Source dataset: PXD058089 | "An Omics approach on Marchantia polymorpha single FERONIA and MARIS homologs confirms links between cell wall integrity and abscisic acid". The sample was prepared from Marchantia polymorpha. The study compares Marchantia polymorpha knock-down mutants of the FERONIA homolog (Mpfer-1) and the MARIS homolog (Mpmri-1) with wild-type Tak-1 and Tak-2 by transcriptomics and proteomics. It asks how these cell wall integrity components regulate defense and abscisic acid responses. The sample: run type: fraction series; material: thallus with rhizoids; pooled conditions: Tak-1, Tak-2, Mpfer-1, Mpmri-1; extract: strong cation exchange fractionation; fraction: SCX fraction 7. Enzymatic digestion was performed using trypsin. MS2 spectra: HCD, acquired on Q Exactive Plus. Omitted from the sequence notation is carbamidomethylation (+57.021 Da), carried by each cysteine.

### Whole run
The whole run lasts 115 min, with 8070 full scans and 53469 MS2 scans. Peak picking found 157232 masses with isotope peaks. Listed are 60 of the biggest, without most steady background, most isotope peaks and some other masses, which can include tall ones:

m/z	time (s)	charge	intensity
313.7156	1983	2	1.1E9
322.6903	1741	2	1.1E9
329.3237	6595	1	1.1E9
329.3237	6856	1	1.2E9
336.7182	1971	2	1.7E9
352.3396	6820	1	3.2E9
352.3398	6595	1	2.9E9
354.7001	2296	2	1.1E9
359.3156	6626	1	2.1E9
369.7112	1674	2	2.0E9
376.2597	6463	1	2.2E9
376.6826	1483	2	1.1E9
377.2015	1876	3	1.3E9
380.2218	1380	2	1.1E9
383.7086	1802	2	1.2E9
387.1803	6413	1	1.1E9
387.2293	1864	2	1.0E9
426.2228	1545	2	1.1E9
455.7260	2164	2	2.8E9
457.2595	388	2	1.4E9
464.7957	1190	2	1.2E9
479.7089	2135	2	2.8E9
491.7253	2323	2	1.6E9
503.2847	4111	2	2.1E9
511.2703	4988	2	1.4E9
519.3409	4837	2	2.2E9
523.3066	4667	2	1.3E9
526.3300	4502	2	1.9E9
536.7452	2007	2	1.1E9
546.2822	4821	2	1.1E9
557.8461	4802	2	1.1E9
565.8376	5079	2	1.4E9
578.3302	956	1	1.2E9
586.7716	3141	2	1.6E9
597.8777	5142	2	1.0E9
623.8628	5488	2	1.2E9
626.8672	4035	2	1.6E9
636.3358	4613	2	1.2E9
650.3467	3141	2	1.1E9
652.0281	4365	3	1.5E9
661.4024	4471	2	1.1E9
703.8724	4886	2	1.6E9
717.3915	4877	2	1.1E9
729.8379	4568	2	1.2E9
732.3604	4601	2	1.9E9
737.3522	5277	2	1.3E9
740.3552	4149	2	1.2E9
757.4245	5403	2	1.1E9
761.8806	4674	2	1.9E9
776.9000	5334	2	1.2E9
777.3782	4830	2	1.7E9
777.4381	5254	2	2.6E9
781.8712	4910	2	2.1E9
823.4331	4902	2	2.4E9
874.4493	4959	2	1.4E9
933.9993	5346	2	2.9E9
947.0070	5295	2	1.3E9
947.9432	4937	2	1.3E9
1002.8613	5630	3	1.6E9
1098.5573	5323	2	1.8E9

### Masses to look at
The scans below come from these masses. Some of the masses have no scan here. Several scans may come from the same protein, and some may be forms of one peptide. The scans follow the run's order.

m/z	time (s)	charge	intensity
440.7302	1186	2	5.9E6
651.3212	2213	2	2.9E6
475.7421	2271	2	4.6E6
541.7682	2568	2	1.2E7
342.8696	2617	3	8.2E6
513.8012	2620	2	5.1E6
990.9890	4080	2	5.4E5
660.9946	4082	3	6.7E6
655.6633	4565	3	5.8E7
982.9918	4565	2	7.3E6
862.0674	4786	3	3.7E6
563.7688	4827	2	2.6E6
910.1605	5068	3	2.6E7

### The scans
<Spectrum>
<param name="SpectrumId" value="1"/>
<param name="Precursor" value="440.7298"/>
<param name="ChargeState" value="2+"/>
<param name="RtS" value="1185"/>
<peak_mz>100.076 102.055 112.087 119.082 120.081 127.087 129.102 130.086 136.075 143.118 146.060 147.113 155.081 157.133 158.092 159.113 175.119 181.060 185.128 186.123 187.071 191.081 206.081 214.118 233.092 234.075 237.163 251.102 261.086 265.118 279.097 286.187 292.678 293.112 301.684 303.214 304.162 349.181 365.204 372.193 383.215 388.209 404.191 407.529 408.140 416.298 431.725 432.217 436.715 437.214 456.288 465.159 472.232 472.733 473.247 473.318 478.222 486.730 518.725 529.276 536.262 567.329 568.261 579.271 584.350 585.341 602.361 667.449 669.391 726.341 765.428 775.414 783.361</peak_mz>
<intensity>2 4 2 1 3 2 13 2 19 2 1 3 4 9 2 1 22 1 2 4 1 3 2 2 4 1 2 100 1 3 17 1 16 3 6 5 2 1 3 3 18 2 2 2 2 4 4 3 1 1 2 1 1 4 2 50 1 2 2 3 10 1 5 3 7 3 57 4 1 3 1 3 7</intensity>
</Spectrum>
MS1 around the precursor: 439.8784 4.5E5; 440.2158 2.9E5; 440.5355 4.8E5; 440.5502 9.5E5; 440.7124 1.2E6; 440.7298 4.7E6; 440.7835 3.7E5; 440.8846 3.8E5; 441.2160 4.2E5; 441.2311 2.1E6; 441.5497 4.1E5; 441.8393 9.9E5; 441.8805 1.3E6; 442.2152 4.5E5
Proposed peptide: DYEGLKR (99%)
Protein: valine--tRNA ligase (AXG93_1390s1080, A0A176W9S8)
Annotated peaks:
102.06,imm(E)
112.09,imm(R-NH3)
136.08,imm(Y)
158.09,y1-NH3
175.12,y1
187.07,int EG
237.16,y4 2+
251.10,a2
261.09,b2-H2O
265.12,int YE-CO
279.10,b2
286.19,y2-NH3
292.68,y5-H2O 2+
293.11,int YE
301.68,y5 2+
303.21,y2
383.22,y6 2+
408.14,b3
416.30,y3
431.73,parent-H2O 2+
432.22,parent-NH3 2+
456.29,y4-NH3
465.16,b4
473.32,y4
584.35,y5-H2O
585.34,y5-NH3
602.36,y5
765.43,y6

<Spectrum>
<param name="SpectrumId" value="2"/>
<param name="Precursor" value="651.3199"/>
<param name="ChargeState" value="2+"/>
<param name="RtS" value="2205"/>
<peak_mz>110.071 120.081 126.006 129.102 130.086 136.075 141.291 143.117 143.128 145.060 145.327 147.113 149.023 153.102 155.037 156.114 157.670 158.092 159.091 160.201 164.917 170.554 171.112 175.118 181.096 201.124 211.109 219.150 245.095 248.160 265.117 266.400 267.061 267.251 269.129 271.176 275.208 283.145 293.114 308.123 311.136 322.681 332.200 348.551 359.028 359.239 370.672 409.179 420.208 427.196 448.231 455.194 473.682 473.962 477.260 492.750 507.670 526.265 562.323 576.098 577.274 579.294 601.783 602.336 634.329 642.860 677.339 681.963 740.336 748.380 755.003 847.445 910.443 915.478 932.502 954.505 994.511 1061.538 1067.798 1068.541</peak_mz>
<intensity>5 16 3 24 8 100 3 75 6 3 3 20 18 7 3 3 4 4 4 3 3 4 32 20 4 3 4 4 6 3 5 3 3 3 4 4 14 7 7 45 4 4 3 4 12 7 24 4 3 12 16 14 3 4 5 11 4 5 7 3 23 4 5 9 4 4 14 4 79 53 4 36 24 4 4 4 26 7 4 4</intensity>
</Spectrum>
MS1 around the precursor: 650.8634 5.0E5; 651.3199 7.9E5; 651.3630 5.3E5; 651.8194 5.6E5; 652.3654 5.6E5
Proposed peptide: SGYFVADATDKK (99%)
Protein: valine--tRNA ligase (AXG93_1390s1080, A0A176W9S8)
Annotated peaks:
120.08,imm(F)
129.10,y1-H2O
130.09,y1-NH3
136.08,imm(Y)
143.12,int VA-CO
145.06,b2
147.11,y1
171.11,int VA
275.21,y2
283.15,int YF-CO
308.12,b3
311.14,int YF
427.20,a4
455.19,b4
562.32,y5
579.29,y10 2+
677.34,y6
740.34,b7
748.38,y7
847.45,y8
994.51,y9

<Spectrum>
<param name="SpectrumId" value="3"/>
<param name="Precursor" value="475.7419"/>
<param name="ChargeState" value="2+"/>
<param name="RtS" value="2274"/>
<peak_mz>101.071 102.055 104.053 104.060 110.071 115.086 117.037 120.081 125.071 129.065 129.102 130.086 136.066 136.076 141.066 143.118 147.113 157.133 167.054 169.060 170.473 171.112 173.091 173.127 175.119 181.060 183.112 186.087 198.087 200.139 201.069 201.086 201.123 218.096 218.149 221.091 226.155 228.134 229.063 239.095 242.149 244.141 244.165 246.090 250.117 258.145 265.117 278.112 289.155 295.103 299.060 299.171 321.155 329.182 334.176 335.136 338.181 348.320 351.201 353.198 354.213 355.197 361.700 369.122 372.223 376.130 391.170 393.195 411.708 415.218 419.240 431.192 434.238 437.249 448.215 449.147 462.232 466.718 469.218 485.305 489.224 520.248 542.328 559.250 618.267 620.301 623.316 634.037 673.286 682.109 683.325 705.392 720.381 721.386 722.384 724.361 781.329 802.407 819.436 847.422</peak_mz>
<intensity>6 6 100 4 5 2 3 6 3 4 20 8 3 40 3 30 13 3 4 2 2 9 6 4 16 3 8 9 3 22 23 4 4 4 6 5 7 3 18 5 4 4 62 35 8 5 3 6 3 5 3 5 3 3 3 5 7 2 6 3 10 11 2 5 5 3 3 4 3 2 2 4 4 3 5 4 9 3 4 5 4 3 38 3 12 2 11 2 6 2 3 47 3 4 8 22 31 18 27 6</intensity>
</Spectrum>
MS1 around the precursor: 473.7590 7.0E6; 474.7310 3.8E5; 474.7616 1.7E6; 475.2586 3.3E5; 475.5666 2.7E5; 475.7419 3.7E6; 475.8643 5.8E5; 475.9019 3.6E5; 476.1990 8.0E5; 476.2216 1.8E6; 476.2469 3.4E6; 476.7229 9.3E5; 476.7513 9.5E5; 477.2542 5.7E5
Proposed peptide: MNYGLQPK (99%)
Protein: valine--tRNA ligase (AXG93_1390s1080, A0A176W9S8)
Annotated peaks:
101.07,imm(Q)
104.05,imm(M)
129.10,y1-H2O
130.09,y1-NH3
136.08,imm(Y)
143.12,int GL-CO
147.11,y1
171.11,int GL
218.10,a2
221.09,int YG
226.16,y2-H2O
229.06,b2-NH3
242.15,int LQ
244.17,y2
246.09,b2
250.12,int NY-CO
278.11,int NY
299.17,int GLQ
334.18,int YGL
335.14,int NYG
353.20,y6 2+
354.21,y3-H2O
355.20,y3-NH3
372.22,y3
448.22,int NYGL
449.15,b4-NH3
462.23,int YGLQ
485.31,y4
542.33,y5
705.39,y6
802.41,y7-NH3
819.44,y7

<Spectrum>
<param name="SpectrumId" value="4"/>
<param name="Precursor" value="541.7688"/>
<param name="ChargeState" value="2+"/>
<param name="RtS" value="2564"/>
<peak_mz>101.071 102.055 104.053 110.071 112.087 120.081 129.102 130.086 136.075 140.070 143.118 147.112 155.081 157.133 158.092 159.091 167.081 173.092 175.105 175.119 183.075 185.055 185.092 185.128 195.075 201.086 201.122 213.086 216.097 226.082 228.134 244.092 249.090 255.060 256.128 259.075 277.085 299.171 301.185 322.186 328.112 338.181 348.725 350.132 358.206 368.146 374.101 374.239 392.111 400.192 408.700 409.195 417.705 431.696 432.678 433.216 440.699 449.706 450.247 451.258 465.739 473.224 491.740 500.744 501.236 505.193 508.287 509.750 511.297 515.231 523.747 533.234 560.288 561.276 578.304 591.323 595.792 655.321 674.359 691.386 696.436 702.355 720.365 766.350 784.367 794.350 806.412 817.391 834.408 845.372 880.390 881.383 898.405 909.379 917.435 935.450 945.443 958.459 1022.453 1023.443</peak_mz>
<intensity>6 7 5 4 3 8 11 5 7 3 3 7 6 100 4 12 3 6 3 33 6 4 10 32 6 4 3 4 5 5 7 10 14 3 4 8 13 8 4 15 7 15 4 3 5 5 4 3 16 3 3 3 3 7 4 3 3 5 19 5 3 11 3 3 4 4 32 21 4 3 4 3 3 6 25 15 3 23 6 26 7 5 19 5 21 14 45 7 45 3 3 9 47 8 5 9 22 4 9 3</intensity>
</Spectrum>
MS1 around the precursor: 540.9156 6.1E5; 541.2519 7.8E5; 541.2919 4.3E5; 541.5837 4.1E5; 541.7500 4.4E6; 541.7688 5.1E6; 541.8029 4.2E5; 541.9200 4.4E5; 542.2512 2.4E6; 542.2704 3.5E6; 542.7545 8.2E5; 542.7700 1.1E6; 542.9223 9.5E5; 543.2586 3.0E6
Proposed peptide: ALNEM(ox)GLYR (99%)
Protein: valine--tRNA ligase (AXG93_1390s1080, A0A176W9S8)
Annotated peaks:
102.06,imm(E)
104.05,imm(M)
112.09,imm(R-NH3)
136.08,imm(Y)
157.13,a2
158.09,y1-NH3
175.12,y1
185.13,b2
299.17,b3
338.18,y2
417.71,y7-CH4SO 2+
440.70,y7-H2O 2+
449.71,y7 2+
508.29,y4
591.32,y5-CH4SO
655.32,y5
720.37,y6-CH4SO
766.35,y6-H2O
784.37,y6
834.41,y7-CH4SO
880.39,y7-H2O
881.38,y7-NH3
898.41,y7
Further peaks fit a co-eluting peptide: M(ox)EDLQQFR (2+, m/z 541.75): b2 277.09, y2 322.19, b3 392.11, y3 450.25, b4 505.19, y4 578.30, y5 691.39, y6 806.41, y7 935.45

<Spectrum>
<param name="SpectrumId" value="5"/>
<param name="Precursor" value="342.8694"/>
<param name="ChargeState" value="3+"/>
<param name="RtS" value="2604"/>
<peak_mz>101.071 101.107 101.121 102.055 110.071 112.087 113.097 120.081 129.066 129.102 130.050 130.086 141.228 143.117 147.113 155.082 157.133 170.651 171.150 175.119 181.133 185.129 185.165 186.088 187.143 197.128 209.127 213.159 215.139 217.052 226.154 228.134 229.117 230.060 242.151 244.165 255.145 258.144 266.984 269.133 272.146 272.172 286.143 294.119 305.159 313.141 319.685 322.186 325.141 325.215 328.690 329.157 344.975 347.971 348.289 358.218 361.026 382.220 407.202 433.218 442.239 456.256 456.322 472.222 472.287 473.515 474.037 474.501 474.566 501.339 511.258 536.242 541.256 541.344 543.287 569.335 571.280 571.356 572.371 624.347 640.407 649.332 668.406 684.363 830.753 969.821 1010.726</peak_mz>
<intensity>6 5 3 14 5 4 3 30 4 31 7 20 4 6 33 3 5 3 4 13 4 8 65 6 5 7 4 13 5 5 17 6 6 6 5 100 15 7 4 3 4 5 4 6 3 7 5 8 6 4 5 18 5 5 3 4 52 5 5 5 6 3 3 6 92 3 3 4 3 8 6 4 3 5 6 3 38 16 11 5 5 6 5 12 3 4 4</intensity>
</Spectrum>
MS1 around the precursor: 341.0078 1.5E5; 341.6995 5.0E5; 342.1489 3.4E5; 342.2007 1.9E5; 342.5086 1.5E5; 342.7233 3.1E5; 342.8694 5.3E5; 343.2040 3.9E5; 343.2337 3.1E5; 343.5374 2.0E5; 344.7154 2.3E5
Proposed peptide: DGRLEIVPK (99%)
Protein: valine--tRNA ligase (AXG93_1390s1080, A0A176W9S8)
Annotated peaks:
101.11,imm(K)
102.06,imm(E)
112.09,imm(R-NH3)
129.10,y1-H2O
130.09,y1-NH3
147.11,y1
226.15,y2-H2O
244.17,y2
286.14,b5 2+
329.16,b3
442.24,b4
456.26,int GRLE
456.32,y4
543.29,a5
571.28,b5
684.36,b6

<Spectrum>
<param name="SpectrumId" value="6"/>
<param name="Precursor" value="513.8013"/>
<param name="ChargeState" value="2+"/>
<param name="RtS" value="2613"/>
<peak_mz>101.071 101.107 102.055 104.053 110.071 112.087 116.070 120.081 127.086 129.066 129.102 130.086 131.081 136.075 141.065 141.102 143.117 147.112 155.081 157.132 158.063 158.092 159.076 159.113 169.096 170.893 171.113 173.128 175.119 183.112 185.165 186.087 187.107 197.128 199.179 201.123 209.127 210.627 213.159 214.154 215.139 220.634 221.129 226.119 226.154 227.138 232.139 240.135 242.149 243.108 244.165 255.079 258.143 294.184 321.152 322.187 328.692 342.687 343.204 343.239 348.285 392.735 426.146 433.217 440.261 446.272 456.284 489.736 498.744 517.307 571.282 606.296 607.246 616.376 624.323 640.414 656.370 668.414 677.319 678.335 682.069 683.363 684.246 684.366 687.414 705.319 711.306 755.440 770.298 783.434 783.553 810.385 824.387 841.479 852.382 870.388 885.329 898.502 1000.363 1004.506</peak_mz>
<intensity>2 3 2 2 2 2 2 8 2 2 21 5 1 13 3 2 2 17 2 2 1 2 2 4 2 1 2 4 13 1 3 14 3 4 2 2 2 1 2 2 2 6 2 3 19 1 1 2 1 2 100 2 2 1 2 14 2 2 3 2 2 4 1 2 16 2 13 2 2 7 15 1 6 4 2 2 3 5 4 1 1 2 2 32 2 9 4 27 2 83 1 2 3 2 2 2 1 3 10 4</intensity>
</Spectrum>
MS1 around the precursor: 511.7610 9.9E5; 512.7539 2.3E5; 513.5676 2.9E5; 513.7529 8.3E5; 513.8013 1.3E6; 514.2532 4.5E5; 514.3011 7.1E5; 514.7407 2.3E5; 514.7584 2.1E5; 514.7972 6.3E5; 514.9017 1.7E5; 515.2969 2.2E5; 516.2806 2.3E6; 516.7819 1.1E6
Same neutral mass as scan 5, at another charge and at about the same time. The peaks in common include that scan's b5, b6, y1 and y2.
Proposed peptide: DGRLEIVPK (95%)
Protein: valine--tRNA ligase (AXG93_1390s1080, A0A176W9S8)
Annotated peaks:
101.11,imm(K)
102.06,imm(E)
112.09,imm(R-NH3)
129.10,y1-H2O
130.09,y1-NH3
147.11,y1
185.17,int IV-CO
197.13,int VP
213.16,int IV
226.15,y2-H2O
227.14,y2-NH3
244.17,y2
342.69,b6 2+
456.28,y8 2+
571.28,b5
656.37,a6
684.37,b6
755.44,a7
783.43,b7

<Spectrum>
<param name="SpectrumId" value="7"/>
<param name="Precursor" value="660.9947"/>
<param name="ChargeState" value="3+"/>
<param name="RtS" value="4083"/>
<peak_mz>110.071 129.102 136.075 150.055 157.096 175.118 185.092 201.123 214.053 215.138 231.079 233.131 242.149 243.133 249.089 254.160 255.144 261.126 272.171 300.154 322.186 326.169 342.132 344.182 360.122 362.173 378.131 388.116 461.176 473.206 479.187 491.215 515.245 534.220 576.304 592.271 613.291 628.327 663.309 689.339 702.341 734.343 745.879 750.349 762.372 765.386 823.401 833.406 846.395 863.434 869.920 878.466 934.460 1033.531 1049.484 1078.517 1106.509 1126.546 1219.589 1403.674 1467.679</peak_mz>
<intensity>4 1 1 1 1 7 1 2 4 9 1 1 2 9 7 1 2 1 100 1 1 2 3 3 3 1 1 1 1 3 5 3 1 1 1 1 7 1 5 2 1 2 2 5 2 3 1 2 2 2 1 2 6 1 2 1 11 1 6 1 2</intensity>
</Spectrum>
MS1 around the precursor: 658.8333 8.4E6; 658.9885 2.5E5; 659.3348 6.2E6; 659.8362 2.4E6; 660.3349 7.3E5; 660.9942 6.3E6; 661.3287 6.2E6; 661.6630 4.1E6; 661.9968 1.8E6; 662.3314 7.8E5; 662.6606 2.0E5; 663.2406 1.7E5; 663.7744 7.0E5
Proposed peptide: IETM(ox)LGDTAVAIHPEDPR (99%)
Protein: valine--tRNA ligase (AXG93_1390s1080, A0A176W9S8)
Annotated peaks:
110.07,imm(H)
175.12,y1
215.14,a2
231.08,int TM(ox)-H2O
233.13,int M(ox)L-CO
242.15,int AVA
243.13,b2
249.09,int TM(ox)
254.16,y2-H2O
255.14,y2-NH3
261.13,int M(ox)L
272.17,y2
322.19,int AIH
326.17,b3-H2O
344.18,b3
360.12,int ETM(ox)-H2O
362.17,int TM(ox)L
378.13,int ETM(ox)
473.21,b4-H2O
479.19,int HPED
491.22,b4
613.29,y5
689.34,y13 2+
745.88,y14 2+
750.35,y6
863.43,y7
869.92,y16 2+
1033.53,y9

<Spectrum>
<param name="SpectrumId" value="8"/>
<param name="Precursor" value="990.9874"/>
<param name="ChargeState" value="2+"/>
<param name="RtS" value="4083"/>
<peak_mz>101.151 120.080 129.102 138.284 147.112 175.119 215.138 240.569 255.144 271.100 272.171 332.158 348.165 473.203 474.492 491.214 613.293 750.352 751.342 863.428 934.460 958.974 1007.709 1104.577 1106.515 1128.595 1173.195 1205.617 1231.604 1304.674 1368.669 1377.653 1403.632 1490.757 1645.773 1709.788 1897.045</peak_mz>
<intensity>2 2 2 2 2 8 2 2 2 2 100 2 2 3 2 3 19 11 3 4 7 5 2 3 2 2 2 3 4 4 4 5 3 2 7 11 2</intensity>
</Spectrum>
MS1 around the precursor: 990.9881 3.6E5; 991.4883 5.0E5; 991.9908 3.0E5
Same neutral mass as scan 7, in a different charge state and at about the same time. Shared peaks include scan 7's b4, y1, y2, y5, y6 and y7.
Proposed peptide: IETM(ox)LGDTAVAIHPEDPR (99%)
Protein: valine--tRNA ligase (AXG93_1390s1080, A0A176W9S8)
Annotated peaks:
175.12,y1
215.14,a2
255.14,y2-NH3
272.17,y2
473.20,b4-H2O
491.21,b4
613.29,y5
750.35,y6
863.43,y7
934.46,y8
1104.58,y10
1205.62,y11
1231.60,b12
1304.67,b13-CH4SO
1368.67,b13
1377.65,y13
1490.76,y14
1709.79,b16

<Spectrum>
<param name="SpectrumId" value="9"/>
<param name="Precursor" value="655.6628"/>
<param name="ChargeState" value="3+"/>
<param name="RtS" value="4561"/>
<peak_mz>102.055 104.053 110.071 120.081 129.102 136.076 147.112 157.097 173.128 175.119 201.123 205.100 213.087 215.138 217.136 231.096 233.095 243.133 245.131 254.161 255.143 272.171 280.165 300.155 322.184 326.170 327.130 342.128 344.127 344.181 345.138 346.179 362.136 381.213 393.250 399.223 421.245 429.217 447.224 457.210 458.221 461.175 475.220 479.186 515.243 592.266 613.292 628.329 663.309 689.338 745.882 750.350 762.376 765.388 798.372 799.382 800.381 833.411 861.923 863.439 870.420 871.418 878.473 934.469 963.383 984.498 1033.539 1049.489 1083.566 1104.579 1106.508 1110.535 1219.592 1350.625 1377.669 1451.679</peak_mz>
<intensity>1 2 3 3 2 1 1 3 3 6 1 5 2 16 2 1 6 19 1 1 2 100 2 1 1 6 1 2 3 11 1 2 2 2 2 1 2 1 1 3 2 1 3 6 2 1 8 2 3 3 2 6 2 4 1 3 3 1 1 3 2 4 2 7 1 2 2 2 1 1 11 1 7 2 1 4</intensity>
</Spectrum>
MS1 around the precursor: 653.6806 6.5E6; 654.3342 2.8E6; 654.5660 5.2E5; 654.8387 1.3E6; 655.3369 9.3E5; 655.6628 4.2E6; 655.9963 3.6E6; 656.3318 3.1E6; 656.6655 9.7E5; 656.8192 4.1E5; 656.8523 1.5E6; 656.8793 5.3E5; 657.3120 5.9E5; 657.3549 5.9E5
Compared with scan 8, this peptide measures about 15.99 Da lighter. The peaks in common include that scan's y1, y2, y5, y6, y7, y8, y10 and y13. Shifted by that mass: that scan's b4 to 475.22.
Proposed peptide: IETMLGDTAVAIHPEDPR (99%)
Protein: valine--tRNA ligase (AXG93_1390s1080, A0A176W9S8)
Annotated peaks:
102.06,imm(E)
104.05,imm(M)
110.07,imm(H)
175.12,y1
205.10,int TM-CO
213.09,int DP
215.14,a2
217.14,int ML-CO
231.10,int ET
233.10,int TM
243.13,b2
245.13,int ML
254.16,y2-H2O
255.14,y2-NH3
272.17,y2
322.18,int AIH
326.17,b3-H2O
342.13,int PED
344.13,int ETM-H2O
344.18,b3
345.14,int GDTA
346.18,int TML
362.14,int ETM
447.22,a4
457.21,b4-H2O
475.22,b4
479.19,int HPED
613.29,y5
689.34,y13 2+
745.88,y14 2+
750.35,y6
861.92,y16 2+
863.44,y7
934.47,y8
1033.54,y9
1104.58,y10
1377.67,y13

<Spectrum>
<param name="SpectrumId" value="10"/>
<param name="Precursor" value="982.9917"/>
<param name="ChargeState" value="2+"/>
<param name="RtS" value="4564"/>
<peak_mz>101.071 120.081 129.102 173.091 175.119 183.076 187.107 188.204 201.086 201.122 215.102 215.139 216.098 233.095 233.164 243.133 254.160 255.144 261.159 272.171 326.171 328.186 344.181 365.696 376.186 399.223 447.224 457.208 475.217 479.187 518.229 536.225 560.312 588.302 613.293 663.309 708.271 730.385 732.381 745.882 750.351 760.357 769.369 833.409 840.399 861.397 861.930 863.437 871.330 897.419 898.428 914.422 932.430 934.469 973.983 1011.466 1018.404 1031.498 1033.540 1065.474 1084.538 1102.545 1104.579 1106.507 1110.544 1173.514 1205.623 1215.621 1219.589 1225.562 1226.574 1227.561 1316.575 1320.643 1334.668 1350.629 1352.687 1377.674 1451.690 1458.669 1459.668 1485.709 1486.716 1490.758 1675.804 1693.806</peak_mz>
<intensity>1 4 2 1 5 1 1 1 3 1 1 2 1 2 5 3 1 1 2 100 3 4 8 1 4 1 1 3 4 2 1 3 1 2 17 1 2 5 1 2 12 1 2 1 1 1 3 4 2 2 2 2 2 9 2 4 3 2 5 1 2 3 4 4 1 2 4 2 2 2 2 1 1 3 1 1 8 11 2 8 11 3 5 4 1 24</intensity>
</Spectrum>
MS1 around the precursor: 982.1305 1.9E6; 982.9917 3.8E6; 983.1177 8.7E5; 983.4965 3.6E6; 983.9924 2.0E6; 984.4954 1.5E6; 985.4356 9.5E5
The same neutral mass as scan 9, at another charge and at about the same time. The peaks in common include scan 9's y6, y7, y8, y9, y10, y13, y14 2+ and y16 2+.
Proposed peptide: IETMLGDTAVAIHPEDPR (99%)
Protein: valine--tRNA ligase (AXG93_1390s1080, A0A176W9S8)
Annotated peaks:
173.09,int TA
175.12,y1
215.14,a2
233.10,int TM
243.13,b2
254.16,y2-H2O
255.14,y2-NH3
272.17,y2
326.17,b3-H2O
344.18,b3
447.22,a4
457.21,b4-H2O
475.22,b4
479.19,int HPED
560.31,a5
588.30,b5
613.29,y5
745.88,y14 2+
750.35,y6
760.36,b7
833.41,a8
861.40,b8
861.93,y16 2+
863.44,y7
914.42,b9-H2O
932.43,b9
934.47,y8
973.98,parent-H2O 2+
1031.50,b10
1033.54,y9
1084.54,b11-H2O
1102.55,b11
1104.58,y10
1205.62,y11
1215.62,b12
1320.64,y12
1334.67,b13-H2O
1352.69,b13
1377.67,y13
1490.76,y14
1675.80,b16-H2O
1693.81,b16

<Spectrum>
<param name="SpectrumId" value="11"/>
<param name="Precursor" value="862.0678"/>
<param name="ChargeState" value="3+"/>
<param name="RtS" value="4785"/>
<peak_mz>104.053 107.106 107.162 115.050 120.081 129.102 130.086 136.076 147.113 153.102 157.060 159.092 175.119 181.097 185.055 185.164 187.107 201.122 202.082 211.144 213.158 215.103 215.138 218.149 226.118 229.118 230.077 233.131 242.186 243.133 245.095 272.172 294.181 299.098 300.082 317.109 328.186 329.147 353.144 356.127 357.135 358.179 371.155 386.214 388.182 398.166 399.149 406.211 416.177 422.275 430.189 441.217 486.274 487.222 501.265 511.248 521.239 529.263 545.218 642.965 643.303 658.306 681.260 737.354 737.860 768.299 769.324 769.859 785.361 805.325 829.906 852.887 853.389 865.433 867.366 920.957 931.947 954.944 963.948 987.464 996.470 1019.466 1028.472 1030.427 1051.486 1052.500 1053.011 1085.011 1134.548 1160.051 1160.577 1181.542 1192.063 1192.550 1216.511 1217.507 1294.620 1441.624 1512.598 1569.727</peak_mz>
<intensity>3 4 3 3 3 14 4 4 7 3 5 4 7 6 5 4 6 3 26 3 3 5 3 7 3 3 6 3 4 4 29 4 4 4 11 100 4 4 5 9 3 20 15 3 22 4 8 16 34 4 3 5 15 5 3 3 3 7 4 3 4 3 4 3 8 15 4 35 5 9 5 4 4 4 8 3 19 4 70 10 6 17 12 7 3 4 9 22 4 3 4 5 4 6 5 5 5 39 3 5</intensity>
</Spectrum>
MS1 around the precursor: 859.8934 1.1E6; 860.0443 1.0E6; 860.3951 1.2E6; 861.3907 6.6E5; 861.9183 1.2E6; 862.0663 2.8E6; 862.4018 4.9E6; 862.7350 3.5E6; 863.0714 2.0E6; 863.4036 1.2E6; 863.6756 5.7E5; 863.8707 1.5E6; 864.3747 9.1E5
Proposed peptide: SNDVIEPM(ox)IKPQWYVSCDGMAK (99%)
Protein: valine--tRNA ligase (AXG93_1390s1080, A0A176W9S8)
Annotated peaks:
104.05,imm(M)
129.10,y1-H2O
130.09,y1-NH3
136.08,imm(Y)
147.11,y1
159.09,imm(W)
185.06,b2-NH3
185.16,int VI-CO
187.11,int VS
201.12,y2-NH3
202.08,b2
213.16,int VI
215.10,int DV
215.14,int IE-CO
218.15,y2
226.12,int PQ
230.08,int ND
242.19,int IK
243.13,int IE
245.10,int PM(ox)
299.10,b3-H2O
300.08,b3-NH3
317.11,b3
328.19,int DVI
329.15,int NDV
358.18,int PM(ox)I
388.18,a4
398.17,b4-H2O
399.15,b4-NH3
406.21,y4
416.18,b4
486.27,int PM(ox)IK
487.22,int IEPM(ox)
501.27,a5
511.25,b5-H2O
521.24,y5
529.26,b5
658.31,b6
737.35,b7-H2O
768.30,y7
785.36,y13 2+
867.37,y8
931.95,y16-CH4SO 2+
954.94,y16-H2O 2+
963.95,y16 2+
996.47,y17-CH4SO 2+
1019.47,y17-H2O 2+
1028.47,y17 2+
1030.43,y9
1053.01,y18-CH4SO 2+
1085.01,y18 2+
1134.55,y19 2+
1192.06,y20 2+
1216.51,y10
1217.51,y10 isotope
1441.62,y12
1569.73,y13

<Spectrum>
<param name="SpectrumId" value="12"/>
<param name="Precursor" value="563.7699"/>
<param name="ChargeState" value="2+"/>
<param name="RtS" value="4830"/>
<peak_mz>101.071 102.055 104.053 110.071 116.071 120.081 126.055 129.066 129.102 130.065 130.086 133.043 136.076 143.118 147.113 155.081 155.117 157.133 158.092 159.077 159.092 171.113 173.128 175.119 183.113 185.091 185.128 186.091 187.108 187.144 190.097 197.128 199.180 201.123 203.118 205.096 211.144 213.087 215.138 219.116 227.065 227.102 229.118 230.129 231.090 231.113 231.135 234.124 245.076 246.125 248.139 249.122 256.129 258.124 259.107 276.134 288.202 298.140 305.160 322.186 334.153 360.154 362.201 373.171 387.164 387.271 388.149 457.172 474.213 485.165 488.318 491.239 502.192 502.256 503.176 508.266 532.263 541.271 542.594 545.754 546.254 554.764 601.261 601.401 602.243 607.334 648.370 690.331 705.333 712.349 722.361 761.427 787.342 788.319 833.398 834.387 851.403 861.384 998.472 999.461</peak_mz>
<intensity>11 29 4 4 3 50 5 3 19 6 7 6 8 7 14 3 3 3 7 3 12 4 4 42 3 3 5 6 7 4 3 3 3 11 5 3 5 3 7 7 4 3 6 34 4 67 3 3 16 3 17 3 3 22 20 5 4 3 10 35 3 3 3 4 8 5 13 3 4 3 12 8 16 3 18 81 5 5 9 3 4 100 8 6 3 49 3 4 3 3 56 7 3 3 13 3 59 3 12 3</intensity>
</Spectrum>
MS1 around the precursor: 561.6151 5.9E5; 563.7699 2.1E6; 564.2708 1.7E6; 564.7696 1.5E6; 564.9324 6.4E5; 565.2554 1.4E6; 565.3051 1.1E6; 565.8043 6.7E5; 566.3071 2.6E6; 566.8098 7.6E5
Proposed peptide: QFEDVWFR (99%)
Protein: valine--tRNA ligase (AXG93_1390s1080, A0A176W9S8)
Annotated peaks:
101.07,a1
102.06,imm(E)
120.08,imm(F)
158.09,y1-NH3
159.09,imm(W)
175.12,y1
227.07,int ED-H2O
245.08,int ED
248.14,a2
258.12,b2-H2O
259.11,b2-NH3
276.13,b2
305.16,y2-NH3
322.19,y2
334.15,int WF
387.16,b3-H2O
388.15,b3-NH3
491.24,y3-NH3
502.19,b4-H2O
503.18,b4-NH3
508.27,y3
554.76,parent-H2O 2+
601.26,b5-H2O
602.24,b5-NH3
607.33,y4
705.33,y5-NH3
722.36,y5
787.34,b6-H2O
788.32,b6-NH3
833.40,y6-H2O
851.40,y6
998.47,y7

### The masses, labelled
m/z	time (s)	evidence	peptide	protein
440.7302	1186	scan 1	DYEGLKR	valine--tRNA ligase (A0A176W9S8)
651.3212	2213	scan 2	SGYFVADATDKK	valine--tRNA ligase (A0A176W9S8)
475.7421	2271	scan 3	MNYGLQPK	valine--tRNA ligase (A0A176W9S8)
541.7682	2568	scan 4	ALNEM(ox)GLYR	valine--tRNA ligase (A0A176W9S8)
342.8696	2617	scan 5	DGRLEIVPK	valine--tRNA ligase (A0A176W9S8)
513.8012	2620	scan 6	DGRLEIVPK	valine--tRNA ligase (A0A176W9S8)
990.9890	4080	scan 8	IETM(ox)LGDTAVAIHPEDPR	valine--tRNA ligase (A0A176W9S8)
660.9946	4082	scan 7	IETM(ox)LGDTAVAIHPEDPR	valine--tRNA ligase (A0A176W9S8)
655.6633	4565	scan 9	IETMLGDTAVAIHPEDPR	valine--tRNA ligase (A0A176W9S8)
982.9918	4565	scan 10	IETMLGDTAVAIHPEDPR	valine--tRNA ligase (A0A176W9S8)
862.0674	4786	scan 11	SNDVIEPM(ox)IKPQWYVSCDGMAK	valine--tRNA ligase (A0A176W9S8)
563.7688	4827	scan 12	QFEDVWFR	valine--tRNA ligase (A0A176W9S8)
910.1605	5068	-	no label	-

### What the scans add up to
- Scans 1, 2, 3, 4, 5, 6, 7, 8, 9, 10, 11 and 12: 8 peptides of valine--tRNA ligase (AXG93_1390s1080, A0A176W9S8). These scans cover residues 119-130, 333-350, 424-430, 440-448, 463-484, 492-508 and 921-928 of its 1065 residues.